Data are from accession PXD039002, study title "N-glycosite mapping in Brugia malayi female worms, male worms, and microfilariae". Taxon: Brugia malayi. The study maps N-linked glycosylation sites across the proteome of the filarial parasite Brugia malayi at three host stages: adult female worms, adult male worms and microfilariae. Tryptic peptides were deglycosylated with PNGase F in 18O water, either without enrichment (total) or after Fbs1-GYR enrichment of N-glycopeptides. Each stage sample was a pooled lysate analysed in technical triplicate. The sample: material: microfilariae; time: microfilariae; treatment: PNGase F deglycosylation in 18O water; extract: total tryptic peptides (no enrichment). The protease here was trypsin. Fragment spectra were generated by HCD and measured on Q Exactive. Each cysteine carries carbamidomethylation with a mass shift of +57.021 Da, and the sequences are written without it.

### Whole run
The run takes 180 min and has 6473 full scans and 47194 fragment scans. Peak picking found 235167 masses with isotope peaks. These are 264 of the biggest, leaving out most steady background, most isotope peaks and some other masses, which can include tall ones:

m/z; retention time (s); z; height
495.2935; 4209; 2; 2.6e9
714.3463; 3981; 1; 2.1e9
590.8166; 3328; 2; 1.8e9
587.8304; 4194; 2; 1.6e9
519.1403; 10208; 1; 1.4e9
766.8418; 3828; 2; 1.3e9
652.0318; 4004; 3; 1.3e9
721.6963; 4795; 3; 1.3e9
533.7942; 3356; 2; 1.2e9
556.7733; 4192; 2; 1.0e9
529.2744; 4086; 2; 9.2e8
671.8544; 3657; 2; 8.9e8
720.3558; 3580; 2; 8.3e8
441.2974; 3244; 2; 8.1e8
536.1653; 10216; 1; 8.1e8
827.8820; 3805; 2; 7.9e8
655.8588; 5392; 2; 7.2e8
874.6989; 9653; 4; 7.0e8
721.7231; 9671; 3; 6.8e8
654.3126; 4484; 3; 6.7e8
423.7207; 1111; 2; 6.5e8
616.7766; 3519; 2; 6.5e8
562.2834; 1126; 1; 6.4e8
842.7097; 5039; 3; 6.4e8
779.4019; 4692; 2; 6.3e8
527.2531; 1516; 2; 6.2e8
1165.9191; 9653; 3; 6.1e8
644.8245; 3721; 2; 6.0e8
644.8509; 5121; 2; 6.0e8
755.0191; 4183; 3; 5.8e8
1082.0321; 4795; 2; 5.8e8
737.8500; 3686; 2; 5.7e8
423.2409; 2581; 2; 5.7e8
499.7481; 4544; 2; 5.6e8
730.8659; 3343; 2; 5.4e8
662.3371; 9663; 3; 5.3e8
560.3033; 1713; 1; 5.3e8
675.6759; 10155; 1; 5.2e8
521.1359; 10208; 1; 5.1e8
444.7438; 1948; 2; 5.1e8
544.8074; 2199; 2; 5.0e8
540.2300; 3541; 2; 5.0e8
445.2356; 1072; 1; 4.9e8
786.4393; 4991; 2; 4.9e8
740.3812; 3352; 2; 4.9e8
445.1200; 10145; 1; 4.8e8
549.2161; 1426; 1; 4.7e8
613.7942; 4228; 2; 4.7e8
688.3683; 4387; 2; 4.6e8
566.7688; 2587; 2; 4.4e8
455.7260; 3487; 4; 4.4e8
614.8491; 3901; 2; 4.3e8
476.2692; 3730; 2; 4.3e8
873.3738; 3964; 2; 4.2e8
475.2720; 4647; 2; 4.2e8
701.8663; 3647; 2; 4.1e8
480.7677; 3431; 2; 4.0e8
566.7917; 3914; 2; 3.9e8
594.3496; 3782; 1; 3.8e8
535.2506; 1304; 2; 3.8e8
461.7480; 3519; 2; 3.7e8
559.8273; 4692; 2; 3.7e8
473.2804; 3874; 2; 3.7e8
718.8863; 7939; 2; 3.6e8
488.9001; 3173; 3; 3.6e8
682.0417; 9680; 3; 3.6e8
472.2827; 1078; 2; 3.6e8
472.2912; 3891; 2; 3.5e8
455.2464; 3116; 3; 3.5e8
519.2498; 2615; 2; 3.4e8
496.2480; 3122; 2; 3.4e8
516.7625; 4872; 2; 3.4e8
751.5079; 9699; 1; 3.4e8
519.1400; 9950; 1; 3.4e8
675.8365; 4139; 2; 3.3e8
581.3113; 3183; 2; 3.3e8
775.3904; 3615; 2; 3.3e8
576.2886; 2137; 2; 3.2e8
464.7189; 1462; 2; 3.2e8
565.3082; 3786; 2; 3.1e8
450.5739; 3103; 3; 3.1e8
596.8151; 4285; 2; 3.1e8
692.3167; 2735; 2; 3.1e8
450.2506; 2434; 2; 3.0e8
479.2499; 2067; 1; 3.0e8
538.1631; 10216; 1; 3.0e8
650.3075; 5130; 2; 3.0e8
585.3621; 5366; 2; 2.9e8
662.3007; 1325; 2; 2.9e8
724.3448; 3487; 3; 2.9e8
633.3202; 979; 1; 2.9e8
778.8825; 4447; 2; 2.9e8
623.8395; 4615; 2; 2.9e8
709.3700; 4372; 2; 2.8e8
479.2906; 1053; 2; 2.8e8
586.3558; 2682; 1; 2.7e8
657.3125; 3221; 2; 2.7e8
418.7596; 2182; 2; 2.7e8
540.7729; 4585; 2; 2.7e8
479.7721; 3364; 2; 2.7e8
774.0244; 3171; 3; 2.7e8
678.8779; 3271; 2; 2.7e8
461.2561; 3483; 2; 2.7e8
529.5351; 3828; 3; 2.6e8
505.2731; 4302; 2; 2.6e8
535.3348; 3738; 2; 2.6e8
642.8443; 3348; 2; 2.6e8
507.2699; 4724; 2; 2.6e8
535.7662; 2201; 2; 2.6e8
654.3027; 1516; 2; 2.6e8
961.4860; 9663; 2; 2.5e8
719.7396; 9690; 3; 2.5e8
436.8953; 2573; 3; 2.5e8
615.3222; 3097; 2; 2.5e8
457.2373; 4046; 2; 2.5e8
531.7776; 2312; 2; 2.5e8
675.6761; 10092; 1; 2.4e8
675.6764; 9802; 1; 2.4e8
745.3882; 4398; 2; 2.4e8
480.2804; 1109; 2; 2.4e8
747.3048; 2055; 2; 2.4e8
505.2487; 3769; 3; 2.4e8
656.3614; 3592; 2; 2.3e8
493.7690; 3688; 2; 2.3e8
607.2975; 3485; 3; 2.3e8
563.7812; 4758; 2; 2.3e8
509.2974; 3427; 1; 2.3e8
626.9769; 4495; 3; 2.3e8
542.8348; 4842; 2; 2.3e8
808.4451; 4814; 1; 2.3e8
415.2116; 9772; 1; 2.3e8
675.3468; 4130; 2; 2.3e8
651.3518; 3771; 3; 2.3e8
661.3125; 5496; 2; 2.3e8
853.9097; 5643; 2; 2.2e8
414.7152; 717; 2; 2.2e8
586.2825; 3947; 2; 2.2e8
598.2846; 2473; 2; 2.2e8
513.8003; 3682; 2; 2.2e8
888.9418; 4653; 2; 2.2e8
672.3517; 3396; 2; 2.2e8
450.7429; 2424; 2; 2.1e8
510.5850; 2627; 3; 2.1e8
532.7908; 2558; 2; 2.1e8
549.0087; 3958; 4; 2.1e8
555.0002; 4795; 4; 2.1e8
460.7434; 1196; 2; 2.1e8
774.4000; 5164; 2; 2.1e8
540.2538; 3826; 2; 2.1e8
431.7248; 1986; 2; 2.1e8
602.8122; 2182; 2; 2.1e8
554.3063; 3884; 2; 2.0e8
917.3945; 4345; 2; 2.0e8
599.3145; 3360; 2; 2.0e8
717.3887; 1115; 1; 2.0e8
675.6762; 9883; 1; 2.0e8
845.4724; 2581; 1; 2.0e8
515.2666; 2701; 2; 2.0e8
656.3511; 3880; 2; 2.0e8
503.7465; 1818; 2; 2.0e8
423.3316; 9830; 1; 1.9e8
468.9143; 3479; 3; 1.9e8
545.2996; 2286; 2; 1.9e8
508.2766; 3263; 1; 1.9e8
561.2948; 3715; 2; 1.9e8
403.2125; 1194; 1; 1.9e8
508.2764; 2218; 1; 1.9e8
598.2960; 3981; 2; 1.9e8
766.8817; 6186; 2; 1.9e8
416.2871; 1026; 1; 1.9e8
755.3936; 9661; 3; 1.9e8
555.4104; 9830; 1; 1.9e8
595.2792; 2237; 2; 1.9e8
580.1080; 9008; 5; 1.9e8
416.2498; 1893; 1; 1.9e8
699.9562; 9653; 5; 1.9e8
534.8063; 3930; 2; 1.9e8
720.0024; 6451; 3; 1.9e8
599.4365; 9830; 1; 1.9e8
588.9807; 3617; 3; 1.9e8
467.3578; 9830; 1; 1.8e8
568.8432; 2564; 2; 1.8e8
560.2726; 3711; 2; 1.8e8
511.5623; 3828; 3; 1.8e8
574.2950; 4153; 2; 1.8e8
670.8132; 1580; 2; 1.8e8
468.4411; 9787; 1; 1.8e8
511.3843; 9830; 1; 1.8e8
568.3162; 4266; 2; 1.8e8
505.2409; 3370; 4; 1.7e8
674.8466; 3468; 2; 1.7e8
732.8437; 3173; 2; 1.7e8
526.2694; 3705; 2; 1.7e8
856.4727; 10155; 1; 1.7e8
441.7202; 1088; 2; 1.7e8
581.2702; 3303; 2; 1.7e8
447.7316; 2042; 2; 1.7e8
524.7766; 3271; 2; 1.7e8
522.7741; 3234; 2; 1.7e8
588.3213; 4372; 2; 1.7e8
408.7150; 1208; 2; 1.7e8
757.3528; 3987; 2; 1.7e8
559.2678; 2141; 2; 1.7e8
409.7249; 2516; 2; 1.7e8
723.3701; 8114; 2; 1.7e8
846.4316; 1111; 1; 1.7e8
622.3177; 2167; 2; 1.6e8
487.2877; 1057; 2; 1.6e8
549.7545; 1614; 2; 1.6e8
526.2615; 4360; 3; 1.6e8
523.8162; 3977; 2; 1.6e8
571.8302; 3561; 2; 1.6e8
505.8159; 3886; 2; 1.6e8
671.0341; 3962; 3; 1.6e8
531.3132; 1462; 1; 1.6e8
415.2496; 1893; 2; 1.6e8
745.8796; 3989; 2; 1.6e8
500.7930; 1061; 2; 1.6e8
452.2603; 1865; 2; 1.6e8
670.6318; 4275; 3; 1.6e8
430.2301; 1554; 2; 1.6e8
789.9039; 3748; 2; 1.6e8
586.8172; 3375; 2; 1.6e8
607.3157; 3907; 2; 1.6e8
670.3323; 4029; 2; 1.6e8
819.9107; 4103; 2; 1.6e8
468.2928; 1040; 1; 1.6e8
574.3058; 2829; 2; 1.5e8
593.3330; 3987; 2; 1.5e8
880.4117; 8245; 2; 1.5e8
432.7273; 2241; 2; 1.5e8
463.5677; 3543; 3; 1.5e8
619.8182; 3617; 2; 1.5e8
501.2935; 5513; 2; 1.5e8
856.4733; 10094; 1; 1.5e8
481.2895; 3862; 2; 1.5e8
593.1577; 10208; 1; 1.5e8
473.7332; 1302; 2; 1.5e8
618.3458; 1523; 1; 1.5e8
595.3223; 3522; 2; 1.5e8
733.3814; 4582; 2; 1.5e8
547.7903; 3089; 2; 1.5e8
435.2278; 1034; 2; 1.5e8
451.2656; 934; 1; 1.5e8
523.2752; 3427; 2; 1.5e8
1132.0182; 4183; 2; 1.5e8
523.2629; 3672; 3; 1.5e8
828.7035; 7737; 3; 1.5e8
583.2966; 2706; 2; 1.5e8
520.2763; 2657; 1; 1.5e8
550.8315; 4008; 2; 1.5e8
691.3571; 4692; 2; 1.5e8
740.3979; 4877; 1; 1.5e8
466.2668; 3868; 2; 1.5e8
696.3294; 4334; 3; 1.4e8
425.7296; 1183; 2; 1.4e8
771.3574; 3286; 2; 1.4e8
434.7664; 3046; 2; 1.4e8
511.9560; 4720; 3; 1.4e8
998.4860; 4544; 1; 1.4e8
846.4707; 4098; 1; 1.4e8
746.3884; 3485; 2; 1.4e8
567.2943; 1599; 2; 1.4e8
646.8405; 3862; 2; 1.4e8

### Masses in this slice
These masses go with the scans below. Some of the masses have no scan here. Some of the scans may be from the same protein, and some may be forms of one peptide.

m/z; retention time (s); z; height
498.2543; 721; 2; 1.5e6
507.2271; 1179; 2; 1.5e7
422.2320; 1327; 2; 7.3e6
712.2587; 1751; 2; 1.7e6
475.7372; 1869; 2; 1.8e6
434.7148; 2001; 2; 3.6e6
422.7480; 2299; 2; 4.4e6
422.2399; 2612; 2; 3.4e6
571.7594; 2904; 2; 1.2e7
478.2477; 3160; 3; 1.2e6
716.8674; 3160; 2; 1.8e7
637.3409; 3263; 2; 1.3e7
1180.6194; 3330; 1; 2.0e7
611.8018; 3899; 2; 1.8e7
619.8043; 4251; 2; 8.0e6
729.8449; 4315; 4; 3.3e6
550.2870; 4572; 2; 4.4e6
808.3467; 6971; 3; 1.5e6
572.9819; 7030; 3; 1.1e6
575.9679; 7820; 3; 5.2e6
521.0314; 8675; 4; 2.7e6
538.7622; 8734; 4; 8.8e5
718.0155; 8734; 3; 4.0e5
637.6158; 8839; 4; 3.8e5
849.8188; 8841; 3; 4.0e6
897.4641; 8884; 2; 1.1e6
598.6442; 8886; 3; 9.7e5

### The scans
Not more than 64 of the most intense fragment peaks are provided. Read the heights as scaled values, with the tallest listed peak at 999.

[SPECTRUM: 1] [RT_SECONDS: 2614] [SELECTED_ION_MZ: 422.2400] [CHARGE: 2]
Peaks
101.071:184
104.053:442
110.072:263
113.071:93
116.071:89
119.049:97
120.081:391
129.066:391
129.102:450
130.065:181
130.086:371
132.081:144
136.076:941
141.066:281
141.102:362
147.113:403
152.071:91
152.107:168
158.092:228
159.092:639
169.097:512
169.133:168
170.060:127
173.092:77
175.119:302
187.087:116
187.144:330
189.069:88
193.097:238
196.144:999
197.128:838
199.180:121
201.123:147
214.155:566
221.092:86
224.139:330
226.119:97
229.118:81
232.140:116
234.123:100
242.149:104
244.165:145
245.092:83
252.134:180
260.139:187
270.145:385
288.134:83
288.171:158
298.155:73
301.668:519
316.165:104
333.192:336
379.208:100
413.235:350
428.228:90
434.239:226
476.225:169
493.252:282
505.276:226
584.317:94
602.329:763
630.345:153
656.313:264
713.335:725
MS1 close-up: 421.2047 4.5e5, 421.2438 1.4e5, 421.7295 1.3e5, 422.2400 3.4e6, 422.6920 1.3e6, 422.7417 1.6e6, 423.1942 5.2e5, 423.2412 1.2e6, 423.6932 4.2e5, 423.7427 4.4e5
Fragment ions:
- 147.113: y1
- 333.192: y2
- 434.239: y3
- 505.276: y4
- 602.329: y5
- 301.668: y5 2+
- 242.149: b2
- 129.102: y1-H2O
- 130.086: y1-NH3
- 316.165: y2-NH3
- 584.317: y5-H2O
- 224.139: b2-H2O
- 101.071: a1
- 214.155: a2
- 413.235: p-H2O 2+
- 252.134: PAT-H2O internal
- 270.145: PAT internal
- 159.092: Imm-W
ID: QLPATWK
Est. probability: 0.99

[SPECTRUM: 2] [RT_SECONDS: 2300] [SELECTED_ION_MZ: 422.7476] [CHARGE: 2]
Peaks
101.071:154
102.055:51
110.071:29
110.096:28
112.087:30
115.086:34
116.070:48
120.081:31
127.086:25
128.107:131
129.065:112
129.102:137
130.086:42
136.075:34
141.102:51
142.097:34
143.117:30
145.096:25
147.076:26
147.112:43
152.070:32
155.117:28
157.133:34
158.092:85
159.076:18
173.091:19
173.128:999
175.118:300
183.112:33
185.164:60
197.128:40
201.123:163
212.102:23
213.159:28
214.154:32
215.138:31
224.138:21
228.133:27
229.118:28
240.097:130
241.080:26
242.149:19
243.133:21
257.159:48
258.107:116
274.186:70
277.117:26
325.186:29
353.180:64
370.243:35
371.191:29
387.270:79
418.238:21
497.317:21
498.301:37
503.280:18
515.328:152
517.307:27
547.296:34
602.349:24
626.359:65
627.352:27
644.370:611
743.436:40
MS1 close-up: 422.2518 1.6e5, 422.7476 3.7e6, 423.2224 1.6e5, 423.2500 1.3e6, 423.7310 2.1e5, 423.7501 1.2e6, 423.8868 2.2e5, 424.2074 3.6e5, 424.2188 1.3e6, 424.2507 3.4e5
Fragment ions:
- 175.118: y1
- 274.186: y2
- 387.270: y3
- 515.328: y4
- 644.370: y5
- 743.436: y6
- 201.123: b2
- 158.092: y1-NH3
- 257.159: y2-NH3
- 370.243: y3-NH3
- 497.317: y4-H2O
- 498.301: y4-NH3
- 626.359: y5-H2O
- 183.112: b2-H2O
- 173.128: a2
- 185.164: LV-CO internal
- 213.159: LV internal
- 214.154: QL-CO internal
- 229.118: VE internal
- 240.097: EQ-H2O internal
- 242.149: QL internal
- 258.107: EQ internal
- 353.180: EQL-H2O internal
- 371.191: EQL internal
- 101.071: Imm-Q
- 102.055: Imm-E
- 112.087: Imm-R-NH3
ID: TVEQLVR
Est. probability: 0.98

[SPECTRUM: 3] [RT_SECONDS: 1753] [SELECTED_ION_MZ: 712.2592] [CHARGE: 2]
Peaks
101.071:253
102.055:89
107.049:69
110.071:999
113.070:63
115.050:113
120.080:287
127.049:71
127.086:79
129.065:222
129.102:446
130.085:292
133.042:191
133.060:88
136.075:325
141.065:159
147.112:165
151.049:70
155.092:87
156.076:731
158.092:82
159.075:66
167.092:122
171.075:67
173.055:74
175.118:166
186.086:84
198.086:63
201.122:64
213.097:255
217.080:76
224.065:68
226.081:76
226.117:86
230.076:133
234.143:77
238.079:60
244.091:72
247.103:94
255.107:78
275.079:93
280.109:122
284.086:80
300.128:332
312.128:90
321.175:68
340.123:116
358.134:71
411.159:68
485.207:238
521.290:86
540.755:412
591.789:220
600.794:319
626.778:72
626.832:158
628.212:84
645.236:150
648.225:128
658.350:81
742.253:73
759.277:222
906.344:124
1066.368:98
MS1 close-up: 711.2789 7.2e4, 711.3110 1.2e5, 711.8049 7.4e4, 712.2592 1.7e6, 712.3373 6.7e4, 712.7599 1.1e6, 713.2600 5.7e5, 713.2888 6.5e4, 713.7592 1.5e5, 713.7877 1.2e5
Fragment ions: nothing assigned
ID: unidentified

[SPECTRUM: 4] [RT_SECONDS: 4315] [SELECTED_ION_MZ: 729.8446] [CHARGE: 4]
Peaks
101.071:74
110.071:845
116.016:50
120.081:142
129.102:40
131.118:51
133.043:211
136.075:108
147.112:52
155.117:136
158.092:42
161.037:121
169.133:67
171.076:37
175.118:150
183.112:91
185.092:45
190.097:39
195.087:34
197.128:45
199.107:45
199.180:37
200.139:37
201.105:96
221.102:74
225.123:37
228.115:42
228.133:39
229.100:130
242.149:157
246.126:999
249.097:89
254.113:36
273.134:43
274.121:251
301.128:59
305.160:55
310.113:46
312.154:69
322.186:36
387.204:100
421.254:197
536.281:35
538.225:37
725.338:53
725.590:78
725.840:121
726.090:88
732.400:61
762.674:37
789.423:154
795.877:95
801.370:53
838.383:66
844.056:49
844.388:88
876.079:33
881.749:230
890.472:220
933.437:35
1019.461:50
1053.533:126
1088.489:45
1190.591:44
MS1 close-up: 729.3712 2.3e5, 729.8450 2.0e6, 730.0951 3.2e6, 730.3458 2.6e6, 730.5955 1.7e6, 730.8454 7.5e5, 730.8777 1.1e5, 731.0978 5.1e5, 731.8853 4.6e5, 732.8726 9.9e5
Fragment ions:
- 175.118: y1
- 322.186: y2
- 421.254: y3
- 536.281: y4
- 732.400: y6
- 789.423: y7
- 890.472: y8
- 1053.533: y9
- 1190.591: y10
- 795.877: y14 2+
- 933.437: y17 2+
- 1019.461: y19 2+
- 801.370: y22 3+
- 844.056: y23 3+
- 881.749: y24 3+
- 274.121: b2
- 387.204: b3
- 158.092: y1-NH3
- 305.160: y2-NH3
- 133.043: a1
- 246.126: a2
- 725.338: p-H2O 4+
- 725.590: p-NH3 4+
- 169.133: PV-CO internal
- 185.092: SP internal
- 195.087: HG internal
- 197.128: PV internal
- 200.139: QV-CO internal
- 228.133: QV internal
- 242.149: LQ internal
- 273.134: HY-CO internal
- 301.128: HY internal
- 310.113: HGD internal
- 312.154: PVD internal
- 538.225: PSSEH internal
- 101.071: Imm-Q
- 110.071: Imm-H
- 120.081: Imm-F
- 136.075: Imm-Y
- 725.840: p-NH3 4+ 13C
- 726.090: p-NH3 4+ 13C2
- 844.388: y23 3+ 13C
ID: CLLQVQHGDSTSPSSEHYTGPVDVFR
Est. probability: 0.99

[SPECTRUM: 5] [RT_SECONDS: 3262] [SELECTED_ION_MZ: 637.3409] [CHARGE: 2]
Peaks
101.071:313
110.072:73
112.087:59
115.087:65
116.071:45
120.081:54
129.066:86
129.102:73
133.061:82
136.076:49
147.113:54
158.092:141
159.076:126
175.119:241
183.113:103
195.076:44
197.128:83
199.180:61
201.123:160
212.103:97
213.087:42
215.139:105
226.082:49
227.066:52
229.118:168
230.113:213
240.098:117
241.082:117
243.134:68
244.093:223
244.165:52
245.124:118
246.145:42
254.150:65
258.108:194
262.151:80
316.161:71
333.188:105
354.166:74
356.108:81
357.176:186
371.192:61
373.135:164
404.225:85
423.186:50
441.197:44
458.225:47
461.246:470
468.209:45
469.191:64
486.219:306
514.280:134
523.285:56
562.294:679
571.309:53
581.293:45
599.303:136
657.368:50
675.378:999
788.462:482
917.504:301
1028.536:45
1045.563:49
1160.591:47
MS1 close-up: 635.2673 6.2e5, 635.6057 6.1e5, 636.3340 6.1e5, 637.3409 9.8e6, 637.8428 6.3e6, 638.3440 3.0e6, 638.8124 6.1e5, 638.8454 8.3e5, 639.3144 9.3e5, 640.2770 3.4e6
Fragment ions:
- 175.119: y1
- 262.151: y2
- 333.188: y3
- 404.225: y4
- 461.246: y5
- 562.294: y6
- 675.378: y7
- 788.462: y8
- 917.504: y9
- 1045.563: y10
- 523.285: y10 2+
- 1160.591: y11
- 229.118: b2
- 357.176: b3
- 486.219: b4
- 599.303: b5
- 158.092: y1-NH3
- 245.124: y2-NH3
- 316.161: y3-NH3
- 657.368: y7-H2O
- 1028.536: y10-NH3
- 514.280: y10-H2O 2+
- 468.209: b4-H2O
- 469.191: b4-NH3
- 581.293: b5-H2O
- 201.123: a2
- 458.225: a4
- 571.309: a5
- 129.066: GA internal
- 159.076: TG internal
- 197.128: LT-H2O internal
- 212.103: TGA-H2O internal
- 215.139: LT internal
- 230.113: TGA internal
- 240.098: QE-H2O internal
- 243.134: EI internal
- 244.093: DQ internal
- 258.108: QE internal
- 371.192: QEI internal
- 373.135: DQE internal
- 101.071: Imm-Q
- 112.087: Imm-R-NH3
ID: LDQEILTGAASR
Est. probability: 0.99

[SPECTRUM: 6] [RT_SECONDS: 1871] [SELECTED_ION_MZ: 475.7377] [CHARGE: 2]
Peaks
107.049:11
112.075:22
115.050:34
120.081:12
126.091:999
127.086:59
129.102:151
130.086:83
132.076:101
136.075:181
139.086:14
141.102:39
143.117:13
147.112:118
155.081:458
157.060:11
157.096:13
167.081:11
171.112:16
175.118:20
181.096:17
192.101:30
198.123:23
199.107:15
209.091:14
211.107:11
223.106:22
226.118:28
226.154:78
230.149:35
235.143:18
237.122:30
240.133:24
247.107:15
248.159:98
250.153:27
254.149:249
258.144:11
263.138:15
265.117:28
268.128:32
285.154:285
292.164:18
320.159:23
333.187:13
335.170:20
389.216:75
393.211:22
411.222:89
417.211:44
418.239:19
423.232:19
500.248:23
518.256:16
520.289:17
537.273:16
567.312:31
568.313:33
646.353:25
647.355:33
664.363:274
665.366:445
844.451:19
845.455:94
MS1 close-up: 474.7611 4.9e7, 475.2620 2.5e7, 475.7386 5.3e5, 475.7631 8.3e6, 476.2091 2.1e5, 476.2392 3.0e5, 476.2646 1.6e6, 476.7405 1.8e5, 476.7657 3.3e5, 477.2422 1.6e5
Fragment ions:
- 175.118: y1
- 423.232: y3
- 520.289: y4
- 120.081: Imm-F
ID: NSQTPTFR
Est. probability: 0.25

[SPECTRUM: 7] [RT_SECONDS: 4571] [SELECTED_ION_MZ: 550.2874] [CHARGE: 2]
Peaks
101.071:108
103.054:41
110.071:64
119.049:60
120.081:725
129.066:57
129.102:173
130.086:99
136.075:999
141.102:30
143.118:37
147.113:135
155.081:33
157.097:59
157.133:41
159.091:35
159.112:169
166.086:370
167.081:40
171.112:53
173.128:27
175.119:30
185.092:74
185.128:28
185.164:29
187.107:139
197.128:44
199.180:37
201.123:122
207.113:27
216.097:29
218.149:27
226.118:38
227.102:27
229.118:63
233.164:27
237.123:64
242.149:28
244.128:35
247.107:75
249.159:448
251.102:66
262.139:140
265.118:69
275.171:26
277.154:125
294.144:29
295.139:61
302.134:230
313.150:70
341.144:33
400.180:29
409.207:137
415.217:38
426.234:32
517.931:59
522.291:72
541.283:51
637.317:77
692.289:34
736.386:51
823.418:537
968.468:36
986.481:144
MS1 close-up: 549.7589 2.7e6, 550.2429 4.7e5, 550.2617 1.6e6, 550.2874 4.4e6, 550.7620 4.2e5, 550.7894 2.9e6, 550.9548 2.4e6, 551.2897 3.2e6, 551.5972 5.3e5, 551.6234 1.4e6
Fragment ions:
- 147.113: y1
- 262.139: y2
- 409.207: y3
- 522.291: y4
- 637.317: y5
- 736.386: y6
- 823.418: y7
- 986.481: y8
- 277.154: b2
- 129.102: y1-H2O
- 130.086: y1-NH3
- 244.128: y2-H2O
- 968.468: y8-H2O
- 249.159: a2
- 541.283: p-H2O 2+
- 159.112: SV-CO internal
- 187.107: SV internal
- 201.123: DL-CO internal
- 229.118: DL internal
- 251.102: YS internal
- 302.134: SVD internal
- 415.217: SVDL internal
- 120.081: Imm-F
- 136.075: Imm-Y
ID: IYSVDLFDK
Est. probability: 0.99

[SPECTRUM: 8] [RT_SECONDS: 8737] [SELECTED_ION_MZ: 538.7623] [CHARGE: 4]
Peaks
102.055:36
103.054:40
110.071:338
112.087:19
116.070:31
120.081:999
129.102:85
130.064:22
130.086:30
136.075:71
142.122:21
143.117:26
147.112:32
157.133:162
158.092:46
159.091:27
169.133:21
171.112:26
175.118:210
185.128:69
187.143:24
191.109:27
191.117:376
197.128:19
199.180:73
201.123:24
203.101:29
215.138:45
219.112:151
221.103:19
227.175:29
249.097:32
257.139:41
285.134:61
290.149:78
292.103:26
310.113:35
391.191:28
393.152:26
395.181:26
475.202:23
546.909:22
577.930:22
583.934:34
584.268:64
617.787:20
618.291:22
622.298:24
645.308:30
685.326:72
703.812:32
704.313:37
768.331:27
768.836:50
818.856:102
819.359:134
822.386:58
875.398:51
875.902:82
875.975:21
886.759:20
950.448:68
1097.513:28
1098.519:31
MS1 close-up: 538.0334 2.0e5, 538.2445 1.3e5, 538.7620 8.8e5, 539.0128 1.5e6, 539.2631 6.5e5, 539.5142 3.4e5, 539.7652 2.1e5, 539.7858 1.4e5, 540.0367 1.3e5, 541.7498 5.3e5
Fragment ions:
- 175.118: y1
- 391.191: y3
- 685.326: y5
- 822.386: y6
- 950.448: y7
- 1097.513: y8
- 617.787: y9 2+
- 703.812: y11 2+
- 768.331: y12 2+
- 818.856: y13 2+
- 875.398: y14 2+
- 583.934: y14 3+
- 645.308: y16 3+
- 219.112: b2
- 290.149: b3
- 158.092: y1-NH3
- 191.117: a2
- 157.133: AL-CO internal
- 185.128: AL internal
- 187.143: LT-CO internal
- 197.128: LT-H2O internal
- 199.180: LL-CO internal
- 215.138: LT internal
- 227.175: LL internal
- 257.139: HF-CO internal
- 285.134: HF internal
- 310.113: GDH internal
- 102.055: Imm-E
- 110.071: Imm-H
- 112.087: Imm-R-NH3
- 120.081: Imm-F
- 584.268: y14 3+ 13C
- 618.291: y9 2+ 13C
- 704.313: y11 2+ 13C
- 768.836: y12 2+ 13C
- 819.359: y13 2+ 13C
- 875.902: y14 2+ 13C
- 1098.519: y8 13C
ID: AFALLTEGDHFQHFFTDR
Est. probability: 0.99

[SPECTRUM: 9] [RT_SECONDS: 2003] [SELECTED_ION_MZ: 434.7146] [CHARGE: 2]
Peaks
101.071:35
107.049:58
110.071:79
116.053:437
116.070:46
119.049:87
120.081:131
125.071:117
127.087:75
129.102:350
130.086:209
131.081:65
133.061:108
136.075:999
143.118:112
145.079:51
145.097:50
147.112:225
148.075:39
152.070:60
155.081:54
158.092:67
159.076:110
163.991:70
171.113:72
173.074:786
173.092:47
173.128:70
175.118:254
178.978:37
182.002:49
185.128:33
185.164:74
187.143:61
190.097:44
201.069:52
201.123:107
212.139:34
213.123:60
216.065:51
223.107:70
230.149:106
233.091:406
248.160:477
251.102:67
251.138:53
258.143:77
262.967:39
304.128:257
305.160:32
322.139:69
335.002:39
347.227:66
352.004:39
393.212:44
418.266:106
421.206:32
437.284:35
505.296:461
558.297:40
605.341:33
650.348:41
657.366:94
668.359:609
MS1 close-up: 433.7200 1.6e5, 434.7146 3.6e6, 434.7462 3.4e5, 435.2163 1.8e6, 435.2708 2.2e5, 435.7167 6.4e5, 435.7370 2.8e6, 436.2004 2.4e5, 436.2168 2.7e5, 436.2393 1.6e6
Fragment ions: nothing assigned
ID: not identified

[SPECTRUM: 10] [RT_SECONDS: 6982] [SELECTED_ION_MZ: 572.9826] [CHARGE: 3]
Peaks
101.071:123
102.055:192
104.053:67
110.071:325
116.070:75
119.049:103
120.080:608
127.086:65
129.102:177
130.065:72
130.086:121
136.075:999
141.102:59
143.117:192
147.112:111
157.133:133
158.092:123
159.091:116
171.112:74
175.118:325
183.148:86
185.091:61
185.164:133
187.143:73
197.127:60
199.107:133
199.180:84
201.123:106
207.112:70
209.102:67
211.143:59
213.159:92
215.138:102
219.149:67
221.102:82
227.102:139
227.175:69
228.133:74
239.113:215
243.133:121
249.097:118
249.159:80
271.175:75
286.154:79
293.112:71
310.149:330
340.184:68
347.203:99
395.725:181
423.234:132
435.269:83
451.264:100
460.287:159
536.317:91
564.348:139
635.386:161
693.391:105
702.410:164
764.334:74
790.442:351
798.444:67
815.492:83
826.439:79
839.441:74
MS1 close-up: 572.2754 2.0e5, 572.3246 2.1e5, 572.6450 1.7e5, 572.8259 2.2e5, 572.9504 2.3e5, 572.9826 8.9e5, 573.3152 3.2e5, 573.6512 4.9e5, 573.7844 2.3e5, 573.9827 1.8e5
Fragment ions:
- 175.118: y1
- 451.264: y3
- 564.348: y4
- 693.391: y5
- 347.203: y5 2+
- 790.442: y6
- 395.725: y6 2+
- 239.113: b2
- 310.149: b3
- 423.234: b4
- 536.317: b5
- 635.386: b6
- 798.444: b7
- 158.092: y1-NH3
- 271.175: y2-NH3
- 221.102: b2-H2O
- 185.164: IV-CO internal
- 199.107: EP-CO internal
- 199.180: II-CO internal
- 209.102: HA internal
- 213.159: IV internal
- 215.138: EI-CO internal
- 227.102: EP internal
- 227.175: II internal
- 243.133: EI internal
- 293.112: YE internal
- 340.184: PEI internal
- 435.269: HAII internal
- 102.055: Imm-E
- 110.071: Imm-H
- 136.075: Imm-Y
ID: THAIIVYEPEIYLR
Est. probability: 0.99

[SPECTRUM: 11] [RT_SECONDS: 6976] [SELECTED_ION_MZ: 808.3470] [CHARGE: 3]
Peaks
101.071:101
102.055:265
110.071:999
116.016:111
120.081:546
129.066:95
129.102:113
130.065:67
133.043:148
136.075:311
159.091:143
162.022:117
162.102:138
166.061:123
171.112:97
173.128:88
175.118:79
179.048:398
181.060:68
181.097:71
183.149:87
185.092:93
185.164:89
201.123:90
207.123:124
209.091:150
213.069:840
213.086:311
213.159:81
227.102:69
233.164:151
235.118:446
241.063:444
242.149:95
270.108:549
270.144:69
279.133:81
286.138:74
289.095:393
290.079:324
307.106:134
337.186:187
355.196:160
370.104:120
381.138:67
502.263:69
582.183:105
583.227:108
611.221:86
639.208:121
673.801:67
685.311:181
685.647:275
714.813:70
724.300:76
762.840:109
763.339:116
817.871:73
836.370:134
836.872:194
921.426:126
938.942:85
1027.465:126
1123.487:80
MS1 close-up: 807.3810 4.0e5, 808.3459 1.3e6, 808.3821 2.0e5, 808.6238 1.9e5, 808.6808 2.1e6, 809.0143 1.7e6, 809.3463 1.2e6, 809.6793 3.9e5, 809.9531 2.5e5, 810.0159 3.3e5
Fragment ions: nothing assigned
ID: unknown

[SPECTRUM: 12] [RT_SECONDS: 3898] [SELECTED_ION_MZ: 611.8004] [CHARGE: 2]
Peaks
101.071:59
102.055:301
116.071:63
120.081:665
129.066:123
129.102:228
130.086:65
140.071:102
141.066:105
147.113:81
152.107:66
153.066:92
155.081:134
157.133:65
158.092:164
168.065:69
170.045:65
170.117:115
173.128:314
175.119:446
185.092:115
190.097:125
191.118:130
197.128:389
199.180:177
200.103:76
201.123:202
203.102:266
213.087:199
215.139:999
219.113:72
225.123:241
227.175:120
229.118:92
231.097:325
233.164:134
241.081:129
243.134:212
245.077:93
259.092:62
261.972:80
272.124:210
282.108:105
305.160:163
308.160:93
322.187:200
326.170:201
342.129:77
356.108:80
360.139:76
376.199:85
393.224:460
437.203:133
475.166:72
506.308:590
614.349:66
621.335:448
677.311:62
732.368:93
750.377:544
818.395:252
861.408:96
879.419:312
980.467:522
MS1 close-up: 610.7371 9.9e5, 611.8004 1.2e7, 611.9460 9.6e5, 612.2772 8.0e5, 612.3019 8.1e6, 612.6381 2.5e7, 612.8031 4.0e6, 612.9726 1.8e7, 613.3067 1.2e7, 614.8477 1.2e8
Fragment ions:
- 175.119: y1
- 322.187: y2
- 393.224: y3
- 506.308: y4
- 621.335: y5
- 750.377: y6
- 879.419: y7
- 980.467: y8
- 243.134: b2
- 158.092: y1-NH3
- 305.160: y2-NH3
- 376.199: y3-NH3
- 732.368: y6-H2O
- 861.408: y7-H2O
- 225.123: b2-H2O
- 326.170: b3-H2O
- 102.055: a1
- 215.139: a2
- 191.118: AF-CO internal
- 201.123: DI-CO internal
- 203.102: TE-CO internal
- 213.087: TE-H2O internal
- 219.113: AF internal
- 229.118: DI internal
- 231.097: TE internal
- 241.081: EE-H2O internal
- 245.077: ED internal
- 259.092: EE internal
- 342.129: TEE-H2O internal
- 360.139: TEE internal
- 475.166: TEED internal
- 120.081: Imm-F
ID: ELTEEDIAFR
Est. probability: 0.99

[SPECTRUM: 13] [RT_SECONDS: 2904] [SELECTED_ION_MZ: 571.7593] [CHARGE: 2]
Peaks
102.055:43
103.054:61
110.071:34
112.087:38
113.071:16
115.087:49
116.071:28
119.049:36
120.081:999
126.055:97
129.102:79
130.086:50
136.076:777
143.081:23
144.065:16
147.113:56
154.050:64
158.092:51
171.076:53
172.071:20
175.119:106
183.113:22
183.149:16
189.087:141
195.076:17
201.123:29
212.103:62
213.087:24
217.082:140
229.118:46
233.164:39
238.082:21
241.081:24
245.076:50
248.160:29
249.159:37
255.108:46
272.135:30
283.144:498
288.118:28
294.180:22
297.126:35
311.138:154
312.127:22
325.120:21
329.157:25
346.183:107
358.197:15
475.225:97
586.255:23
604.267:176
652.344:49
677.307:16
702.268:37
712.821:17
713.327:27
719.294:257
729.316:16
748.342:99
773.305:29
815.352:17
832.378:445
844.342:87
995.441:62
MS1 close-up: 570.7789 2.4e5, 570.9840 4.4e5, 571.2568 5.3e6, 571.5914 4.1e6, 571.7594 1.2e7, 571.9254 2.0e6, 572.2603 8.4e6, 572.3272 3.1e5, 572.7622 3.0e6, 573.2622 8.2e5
Fragment ions:
- 175.119: y1
- 346.183: y3
- 475.225: y4
- 604.267: y5
- 719.294: y6
- 832.378: y7
- 995.441: y8
- 311.138: b2
- 158.092: y1-NH3
- 272.135: y2-NH3
- 329.157: y3-NH3
- 586.255: y5-H2O
- 702.268: y6-NH3
- 815.352: y7-NH3
- 283.144: a2
- 172.071: GN internal
- 201.123: LD-CO internal
- 217.082: DE-CO internal
- 229.118: LD internal
- 245.076: DE internal
- 102.055: Imm-E
- 112.087: Imm-R-NH3
- 120.081: Imm-F
- 136.076: Imm-Y
ID: FYLDEEGNR
Est. probability: 0.99

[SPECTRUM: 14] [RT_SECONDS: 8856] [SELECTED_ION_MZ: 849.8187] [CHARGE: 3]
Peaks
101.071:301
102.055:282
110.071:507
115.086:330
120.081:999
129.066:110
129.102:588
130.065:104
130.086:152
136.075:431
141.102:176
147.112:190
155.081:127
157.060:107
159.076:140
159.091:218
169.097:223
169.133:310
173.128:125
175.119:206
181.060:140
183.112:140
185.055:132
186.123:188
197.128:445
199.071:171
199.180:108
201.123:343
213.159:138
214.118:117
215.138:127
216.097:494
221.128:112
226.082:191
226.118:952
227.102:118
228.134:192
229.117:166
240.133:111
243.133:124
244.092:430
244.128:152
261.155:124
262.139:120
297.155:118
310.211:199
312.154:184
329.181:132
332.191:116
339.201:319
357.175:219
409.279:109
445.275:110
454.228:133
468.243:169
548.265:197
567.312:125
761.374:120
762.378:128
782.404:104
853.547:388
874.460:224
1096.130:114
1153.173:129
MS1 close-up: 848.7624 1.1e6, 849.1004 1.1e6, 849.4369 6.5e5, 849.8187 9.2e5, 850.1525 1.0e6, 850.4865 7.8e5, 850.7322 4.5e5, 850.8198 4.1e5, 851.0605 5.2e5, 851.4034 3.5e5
Fragment ions:
- 147.112: y1
- 261.155: y2
- 332.191: y3
- 445.275: y4
- 853.547: y8
- 1096.130: y20 2+
- 244.092: b2
- 357.175: b3
- 129.102: y1-H2O
- 130.086: y1-NH3
- 244.128: y2-NH3
- 226.082: b2-H2O
- 782.404: b14-H2O 2+
- 216.097: a2
- 329.181: a3
- 310.211: IPV internal
- 339.201: PQL internal
- 409.279: PVLV internal
- 454.228: PQLD internal
- 101.071: Imm-Q
- 102.055: Imm-E
ID: NELSQLLDKPQLDSIPVLVLANK
Est. probability: 0.90

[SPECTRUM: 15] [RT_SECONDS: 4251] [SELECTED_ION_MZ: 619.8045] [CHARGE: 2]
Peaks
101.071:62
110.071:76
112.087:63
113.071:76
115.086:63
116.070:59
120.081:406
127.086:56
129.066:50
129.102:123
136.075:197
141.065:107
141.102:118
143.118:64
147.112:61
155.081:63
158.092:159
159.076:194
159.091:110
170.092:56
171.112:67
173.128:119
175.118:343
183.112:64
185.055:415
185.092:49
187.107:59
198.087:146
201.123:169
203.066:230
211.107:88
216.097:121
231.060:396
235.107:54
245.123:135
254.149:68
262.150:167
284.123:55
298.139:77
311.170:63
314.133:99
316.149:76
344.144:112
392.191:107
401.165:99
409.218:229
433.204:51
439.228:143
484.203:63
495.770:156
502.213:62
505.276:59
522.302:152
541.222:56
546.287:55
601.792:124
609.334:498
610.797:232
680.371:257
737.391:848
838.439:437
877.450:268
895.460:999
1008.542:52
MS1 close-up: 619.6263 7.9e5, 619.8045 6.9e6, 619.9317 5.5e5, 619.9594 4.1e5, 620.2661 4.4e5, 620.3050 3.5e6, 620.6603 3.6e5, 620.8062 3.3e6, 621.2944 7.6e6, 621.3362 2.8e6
Fragment ions:
- 175.118: y1
- 262.150: y2
- 409.218: y3
- 522.302: y4
- 609.334: y5
- 680.371: y6
- 737.391: y7
- 838.439: y8
- 895.460: y9
- 1008.542: y10
- 231.060: b2
- 344.144: b3
- 401.165: b4
- 502.213: b5
- 158.092: y1-NH3
- 245.123: y2-NH3
- 392.191: y3-NH3
- 505.276: y4-NH3
- 877.450: y9-H2O
- 439.228: y9-H2O 2+
- 495.770: y10-H2O 2+
- 484.203: b5-H2O
- 541.222: b6-H2O
- 203.066: a2
- 316.149: a3
- 610.797: p-H2O 2+
- 101.071: GA-CO internal
- 129.066: GA internal
- 141.065: GT-H2O internal
- 143.118: LG-CO internal
- 159.076: GT internal
- 171.112: LG internal
- 173.128: SL-CO internal
- 183.112: SL-H2O internal
- 198.087: GTG-H2O internal
- 201.123: SL internal
- 216.097: GTG internal
- 235.107: FS internal
- 112.087: Imm-R-NH3
- 120.081: Imm-F
ID: DDLGTGASLFSR
Est. probability: 0.99

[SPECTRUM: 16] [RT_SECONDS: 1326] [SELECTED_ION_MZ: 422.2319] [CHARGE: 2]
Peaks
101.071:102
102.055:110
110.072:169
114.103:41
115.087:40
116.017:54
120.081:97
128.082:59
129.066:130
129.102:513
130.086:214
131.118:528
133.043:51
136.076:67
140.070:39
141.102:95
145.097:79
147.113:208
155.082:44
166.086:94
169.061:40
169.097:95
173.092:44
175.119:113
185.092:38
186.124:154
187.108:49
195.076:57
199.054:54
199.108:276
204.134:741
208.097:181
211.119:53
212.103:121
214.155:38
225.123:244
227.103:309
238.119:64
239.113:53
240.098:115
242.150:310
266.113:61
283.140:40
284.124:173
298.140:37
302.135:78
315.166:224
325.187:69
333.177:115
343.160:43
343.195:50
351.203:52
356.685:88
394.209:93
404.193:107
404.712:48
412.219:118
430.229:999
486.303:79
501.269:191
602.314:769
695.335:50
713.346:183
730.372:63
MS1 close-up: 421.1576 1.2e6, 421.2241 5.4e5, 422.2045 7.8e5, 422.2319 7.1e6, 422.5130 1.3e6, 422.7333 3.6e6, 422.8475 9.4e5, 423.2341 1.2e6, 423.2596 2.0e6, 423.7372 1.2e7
Fragment ions:
- 147.113: y1
- 204.134: y2
- 333.177: y3
- 430.229: y4
- 501.269: y5
- 602.314: y6
- 730.372: y7
- 242.150: b2
- 343.195: b3
- 129.102: y1-H2O
- 130.086: y1-NH3
- 186.124: y2-H2O
- 187.108: y2-NH3
- 315.166: y3-H2O
- 412.219: y4-H2O
- 713.346: y7-NH3
- 356.685: y7-H2O 2+
- 225.123: b2-NH3
- 325.187: b3-H2O
- 214.155: a2
- 141.102: AP-CO internal
- 145.097: TA-CO internal
- 155.082: TA-H2O internal
- 169.097: AP internal
- 173.092: TA internal
- 199.108: PE-CO internal
- 227.103: PE internal
- 266.113: PEG-H2O internal
- 284.124: PEG internal
- 298.140: APE internal
- 101.071: Imm-Q
- 102.055: Imm-E
ID: LQTAPEGK
Est. probability: 0.99

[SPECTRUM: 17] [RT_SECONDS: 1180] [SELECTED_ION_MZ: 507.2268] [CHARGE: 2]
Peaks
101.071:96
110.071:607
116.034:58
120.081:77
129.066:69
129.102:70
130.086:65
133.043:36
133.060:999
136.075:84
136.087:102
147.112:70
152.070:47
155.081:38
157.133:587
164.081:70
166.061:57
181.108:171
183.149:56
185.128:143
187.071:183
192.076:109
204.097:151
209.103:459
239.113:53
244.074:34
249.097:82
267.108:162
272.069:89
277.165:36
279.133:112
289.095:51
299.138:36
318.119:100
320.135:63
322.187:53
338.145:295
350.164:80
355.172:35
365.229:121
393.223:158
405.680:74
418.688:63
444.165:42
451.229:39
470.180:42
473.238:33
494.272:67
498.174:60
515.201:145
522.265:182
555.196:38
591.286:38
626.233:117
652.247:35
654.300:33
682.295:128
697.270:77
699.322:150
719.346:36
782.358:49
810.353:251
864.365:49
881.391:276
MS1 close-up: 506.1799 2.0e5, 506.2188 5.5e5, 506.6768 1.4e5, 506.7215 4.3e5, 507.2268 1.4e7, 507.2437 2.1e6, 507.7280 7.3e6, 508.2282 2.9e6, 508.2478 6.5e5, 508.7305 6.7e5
Fragment ions: nothing assigned
ID: none found

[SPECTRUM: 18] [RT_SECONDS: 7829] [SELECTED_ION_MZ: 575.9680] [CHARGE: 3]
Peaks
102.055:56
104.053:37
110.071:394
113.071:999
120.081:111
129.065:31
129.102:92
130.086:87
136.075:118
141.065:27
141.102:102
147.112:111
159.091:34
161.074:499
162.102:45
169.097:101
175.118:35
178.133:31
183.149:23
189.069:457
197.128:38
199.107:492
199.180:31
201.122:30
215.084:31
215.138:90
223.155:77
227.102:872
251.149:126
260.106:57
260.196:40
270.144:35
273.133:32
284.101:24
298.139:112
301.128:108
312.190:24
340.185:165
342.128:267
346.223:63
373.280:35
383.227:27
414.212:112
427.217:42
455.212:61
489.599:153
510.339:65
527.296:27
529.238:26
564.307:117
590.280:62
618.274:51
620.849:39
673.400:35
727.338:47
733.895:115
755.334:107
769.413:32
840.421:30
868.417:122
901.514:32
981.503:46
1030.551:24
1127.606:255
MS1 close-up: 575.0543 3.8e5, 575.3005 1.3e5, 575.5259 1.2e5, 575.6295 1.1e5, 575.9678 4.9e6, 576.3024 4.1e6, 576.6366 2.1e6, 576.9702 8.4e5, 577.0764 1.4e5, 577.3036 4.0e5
Fragment ions:
- 147.112: y1
- 260.196: y2
- 373.280: y3
- 510.339: y4
- 673.400: y5
- 901.514: y7
- 1030.551: y8
- 1127.606: y9
- 564.307: y9 2+
- 620.849: y10 2+
- 733.895: y12 2+
- 489.599: y12 3+
- 769.413: y13 2+
- 189.069: b2
- 260.106: b3
- 129.102: y1-H2O
- 130.086: y1-NH3
- 161.074: a2
- 298.139: APE internal
- 340.185: PEI internal
- 342.128: PED internal
- 414.212: LYH internal
- 455.212: IPED internal
- 527.296: LYHL internal
- 529.238: DLYH internal
- 618.274: PEDLY internal
- 755.334: PEDLYH internal
- 102.055: Imm-E
- 104.053: Imm-M
- 110.071: Imm-H
- 136.075: Imm-Y
ID: GMAPEIPEDLYHLIK
Est. probability: 0.99

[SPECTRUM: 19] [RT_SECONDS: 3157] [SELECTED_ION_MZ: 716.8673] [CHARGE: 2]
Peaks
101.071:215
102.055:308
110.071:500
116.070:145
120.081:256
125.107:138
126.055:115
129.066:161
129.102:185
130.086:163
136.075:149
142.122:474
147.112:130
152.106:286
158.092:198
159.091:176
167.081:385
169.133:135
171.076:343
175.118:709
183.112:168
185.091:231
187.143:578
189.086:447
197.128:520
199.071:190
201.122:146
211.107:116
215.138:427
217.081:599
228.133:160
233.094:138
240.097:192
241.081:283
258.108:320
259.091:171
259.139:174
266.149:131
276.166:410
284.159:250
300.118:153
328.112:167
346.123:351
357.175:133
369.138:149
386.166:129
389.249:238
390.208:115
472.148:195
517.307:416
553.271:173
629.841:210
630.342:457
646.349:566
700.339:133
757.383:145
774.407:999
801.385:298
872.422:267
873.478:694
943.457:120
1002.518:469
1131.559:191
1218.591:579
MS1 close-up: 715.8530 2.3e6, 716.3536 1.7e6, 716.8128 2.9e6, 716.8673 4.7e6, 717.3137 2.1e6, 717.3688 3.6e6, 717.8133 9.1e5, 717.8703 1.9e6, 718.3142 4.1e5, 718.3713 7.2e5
Fragment ions:
- 175.118: y1
- 276.166: y2
- 389.249: y3
- 517.307: y4
- 646.349: y5
- 774.407: y6
- 873.478: y7
- 1002.518: y8
- 1131.559: y9
- 1218.591: y10
- 215.138: b2
- 158.092: y1-NH3
- 259.139: y2-NH3
- 757.383: y6-NH3
- 197.128: b2-H2O
- 284.159: b3-H2O
- 187.143: a2
- 171.076: TS-H2O internal
- 189.086: TS internal
- 199.071: SE-H2O internal
- 217.081: SE internal
- 228.133: VQ internal
- 240.097: QE-H2O internal
- 241.081: EE-H2O internal
- 258.108: QE internal
- 259.091: EE internal
- 328.112: SEE-H2O internal
- 346.123: SEE internal
- 357.175: EVQ internal
- 386.166: QEQ internal
- 101.071: Imm-Q
- 102.055: Imm-E
ID: LTSEEVQEQITR
Est. probability: 0.99

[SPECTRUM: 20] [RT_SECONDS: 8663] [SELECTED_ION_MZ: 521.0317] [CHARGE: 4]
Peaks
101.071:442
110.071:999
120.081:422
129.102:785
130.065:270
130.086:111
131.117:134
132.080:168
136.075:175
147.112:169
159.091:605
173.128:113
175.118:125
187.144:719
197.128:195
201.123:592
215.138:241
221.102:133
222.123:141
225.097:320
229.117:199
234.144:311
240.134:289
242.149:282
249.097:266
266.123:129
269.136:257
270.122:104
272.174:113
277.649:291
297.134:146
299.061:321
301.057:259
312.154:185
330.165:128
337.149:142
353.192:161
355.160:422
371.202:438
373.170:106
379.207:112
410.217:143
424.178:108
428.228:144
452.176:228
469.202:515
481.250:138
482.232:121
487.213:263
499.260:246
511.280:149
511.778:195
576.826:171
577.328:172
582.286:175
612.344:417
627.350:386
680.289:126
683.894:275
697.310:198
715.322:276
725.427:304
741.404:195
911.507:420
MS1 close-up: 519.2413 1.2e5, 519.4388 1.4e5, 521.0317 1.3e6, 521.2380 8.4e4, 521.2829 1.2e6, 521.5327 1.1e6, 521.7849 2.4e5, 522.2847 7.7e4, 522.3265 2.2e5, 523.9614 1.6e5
Fragment ions:
- 147.112: y1
- 234.144: y2
- 371.202: y3
- 499.260: y4
- 612.344: y5
- 725.427: y6
- 911.507: y7
- 576.826: y9 2+
- 627.350: y10 2+
- 683.894: y11 2+
- 741.404: y12 2+
- 373.170: b3
- 487.213: b4
- 715.322: b6
- 129.102: y1-H2O
- 130.086: y1-NH3
- 353.192: y3-H2O
- 481.250: y4-H2O
- 482.232: y4-NH3
- 511.280: y8-H2O 2+
- 240.134: b2-H2O
- 355.160: b3-H2O
- 469.202: b4-H2O
- 582.286: b5-H2O
- 697.310: b6-H2O
- 187.144: IT-CO internal
- 197.128: IT-H2O internal
- 201.123: ID-CO internal
- 215.138: IT internal
- 225.097: HS internal
- 229.117: ID internal
- 242.149: LQ internal
- 266.123: QH internal
- 312.154: DIT-H2O internal
- 330.165: DIT internal
- 379.207: IQH internal
- 428.228: LQW internal
- 101.071: Imm-Q
- 110.071: Imm-H
- 159.091: Imm-W
- 577.328: y9 2+ 13C
ID: EKDNIDITLQWLIQHSK
Est. probability: 0.99

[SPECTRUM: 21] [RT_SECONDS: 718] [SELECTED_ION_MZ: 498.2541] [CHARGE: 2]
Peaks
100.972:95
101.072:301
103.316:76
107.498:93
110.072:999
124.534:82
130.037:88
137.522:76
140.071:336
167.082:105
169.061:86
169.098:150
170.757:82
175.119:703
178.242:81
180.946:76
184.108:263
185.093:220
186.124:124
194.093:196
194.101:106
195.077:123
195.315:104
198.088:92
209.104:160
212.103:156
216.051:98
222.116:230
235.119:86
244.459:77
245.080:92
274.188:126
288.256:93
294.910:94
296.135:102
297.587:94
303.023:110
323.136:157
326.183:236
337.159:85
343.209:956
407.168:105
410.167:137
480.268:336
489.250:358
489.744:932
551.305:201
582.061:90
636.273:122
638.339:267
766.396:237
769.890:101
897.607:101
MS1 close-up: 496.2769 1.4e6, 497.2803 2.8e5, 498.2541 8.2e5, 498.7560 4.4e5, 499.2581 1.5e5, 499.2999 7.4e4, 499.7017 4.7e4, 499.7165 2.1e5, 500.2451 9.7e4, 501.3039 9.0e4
Fragment ions:
- 175.119: y1
- 343.209: y3
- 480.268: y4
- 551.305: y5
- 638.339: y6
- 766.396: y7
- 326.183: y3-NH3
- 212.103: b2-H2O
- 636.273: b6-NH3
- 101.072: a1
- 489.250: p-H2O 2+
- 489.744: p-NH3 2+
- 169.098: PA internal
- 209.104: AH internal
- 235.119: HP internal
- 296.135: SAH internal
- 110.072: Imm-H
ID: QTQSAHPAR
Est. probability: 0.99

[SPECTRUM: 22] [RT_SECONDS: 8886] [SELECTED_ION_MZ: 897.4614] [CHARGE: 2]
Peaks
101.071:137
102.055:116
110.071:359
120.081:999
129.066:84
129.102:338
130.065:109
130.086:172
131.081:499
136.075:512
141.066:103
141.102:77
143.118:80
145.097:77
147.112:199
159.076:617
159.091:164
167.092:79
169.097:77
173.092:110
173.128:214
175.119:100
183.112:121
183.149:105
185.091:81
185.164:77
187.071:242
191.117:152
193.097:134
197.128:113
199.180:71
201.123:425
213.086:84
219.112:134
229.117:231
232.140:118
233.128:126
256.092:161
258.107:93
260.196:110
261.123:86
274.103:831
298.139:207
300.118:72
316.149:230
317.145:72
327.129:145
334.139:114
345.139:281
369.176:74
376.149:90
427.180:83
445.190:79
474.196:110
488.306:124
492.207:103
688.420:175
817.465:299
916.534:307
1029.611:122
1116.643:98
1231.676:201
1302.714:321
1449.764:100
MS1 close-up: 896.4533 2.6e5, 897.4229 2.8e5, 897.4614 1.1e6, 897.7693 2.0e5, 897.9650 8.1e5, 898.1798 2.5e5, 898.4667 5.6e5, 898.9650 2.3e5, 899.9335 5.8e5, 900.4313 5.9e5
Fragment ions:
- 147.112: y1
- 260.196: y2
- 488.306: y4
- 688.420: y6
- 817.465: y7
- 916.534: y8
- 1029.611: y9
- 1116.643: y10
- 1231.676: y11
- 1302.714: y12
- 159.076: b2
- 274.103: b3
- 345.139: b4
- 492.207: b5
- 129.102: y1-H2O
- 130.086: y1-NH3
- 141.066: b2-H2O
- 256.092: b3-H2O
- 327.129: b4-H2O
- 474.196: b5-H2O
- 131.081: a2
- 317.145: a4
- 173.128: SL-CO internal
- 183.112: SL-H2O internal
- 187.071: AD internal
- 191.117: AF-CO internal
- 201.123: SL internal
- 219.112: AF internal
- 229.117: VE internal
- 258.107: ADA internal
- 298.139: DSL-H2O internal
- 316.149: DSL internal
- 334.139: DAF internal
- 445.190: ESLD internal
- 102.055: Imm-E
- 120.081: Imm-F
ID: SADAFADSLVESLDILK
Est. probability: 0.99

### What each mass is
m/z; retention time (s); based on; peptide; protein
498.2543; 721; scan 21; QTQSAHPAR; bma-nola-3
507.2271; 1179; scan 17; unknown; -
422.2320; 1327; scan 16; LQTAPEGK; bma-dif-1
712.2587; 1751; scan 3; unknown; -
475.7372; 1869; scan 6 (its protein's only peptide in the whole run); NSQTPTFR (only a guess); Bm4826 (A0A0K0JGC3), if the peptide is right (rests on one peptide)
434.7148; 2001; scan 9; unknown; -
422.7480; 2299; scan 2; TVEQLVR; Bm6886 (A0A0J9Y302)
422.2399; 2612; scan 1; QLPATWK; bma-rps-13
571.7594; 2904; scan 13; FYLDEEGNR; bma-nola-3
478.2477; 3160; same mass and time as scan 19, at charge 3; LTSEEVQEQITR; bma-rps-13
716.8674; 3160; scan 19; LTSEEVQEQITR; bma-rps-13
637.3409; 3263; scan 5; LDQEILTGAASR; Bm6886 (A0A0J9Y302)
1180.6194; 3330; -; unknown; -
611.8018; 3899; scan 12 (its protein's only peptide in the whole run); ELTEEDIAFR; Translation machinery-associated protein 7 homolog (A0A0J9XQJ8) (rests on one peptide)
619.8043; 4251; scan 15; DDLGTGASLFSR; Bm6886 (A0A0J9Y302)
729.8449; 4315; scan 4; CLLQVQHGDSTSPSSEHYTGPVDVFR; bma-dif-1
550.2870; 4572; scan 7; IYSVDLFDK; Bma-cpt-2
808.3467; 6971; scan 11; unknown; -
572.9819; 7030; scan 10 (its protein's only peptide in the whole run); THAIIVYEPEIYLR; Bma-mnp-1 (rests on one peptide)
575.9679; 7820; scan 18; GMAPEIPEDLYHLIK; bma-rps-13
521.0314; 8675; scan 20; EKDNIDITLQWLIQHSK; Bma-arl-8
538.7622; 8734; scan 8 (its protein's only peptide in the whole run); AFALLTEGDHFQHFFTDR; Bma-tps-1 (rests on one peptide)
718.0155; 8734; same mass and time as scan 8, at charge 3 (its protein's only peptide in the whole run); AFALLTEGDHFQHFFTDR; Bma-tps-1 (rests on one peptide)
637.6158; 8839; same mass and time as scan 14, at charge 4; NELSQLLDKPQLDSIPVLVLANK; Bma-arl-8
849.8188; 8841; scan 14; NELSQLLDKPQLDSIPVLVLANK; Bma-arl-8
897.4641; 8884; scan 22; SADAFADSLVESLDILK; Bma-cpt-2
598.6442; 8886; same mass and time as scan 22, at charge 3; SADAFADSLVESLDILK; Bma-cpt-2

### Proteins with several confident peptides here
- Scans 1, 18 and 19: 3 peptides of Small ribosomal subunit protein uS15 (bma-rps-13, A0A0J9XQX2). These scans cover residues 28-39, 79-93 and 134-140 of its 151 residues.
- Scans 2, 5 and 15: 3 peptides of Bm6886 (Bm6886, A0A0J9Y302). These scans cover residues 9-20, 44-55 and 171-177 of its 293 residues.
- Scans 4 and 16: 2 peptides of BMA-DIF-1 (bma-dif-1, A0A0H5SHY6). These scans cover residues 137-162 and 241-248 of its 306 residues.
- Scans 7 and 22: 2 peptides of Choline/Carnitine o-acyltransferase family protein (Bma-cpt-2, A0A4E9FGC1). These scans cover residues 249-257 and 630-646 of its 652 residues.
- Scans 13 and 21: 2 peptides of Nucleolar protein 10 (bma-nola-3, A0A0K0J072). These scans cover residues 5-13 and 26-34 of its 64 residues.
- Scans 14 and 20: 2 peptides of BMA-ARL-8 (Bma-arl-8, A0A0J9Y3H3). These scans cover residues 109-131 and 166-182 of its 185 residues.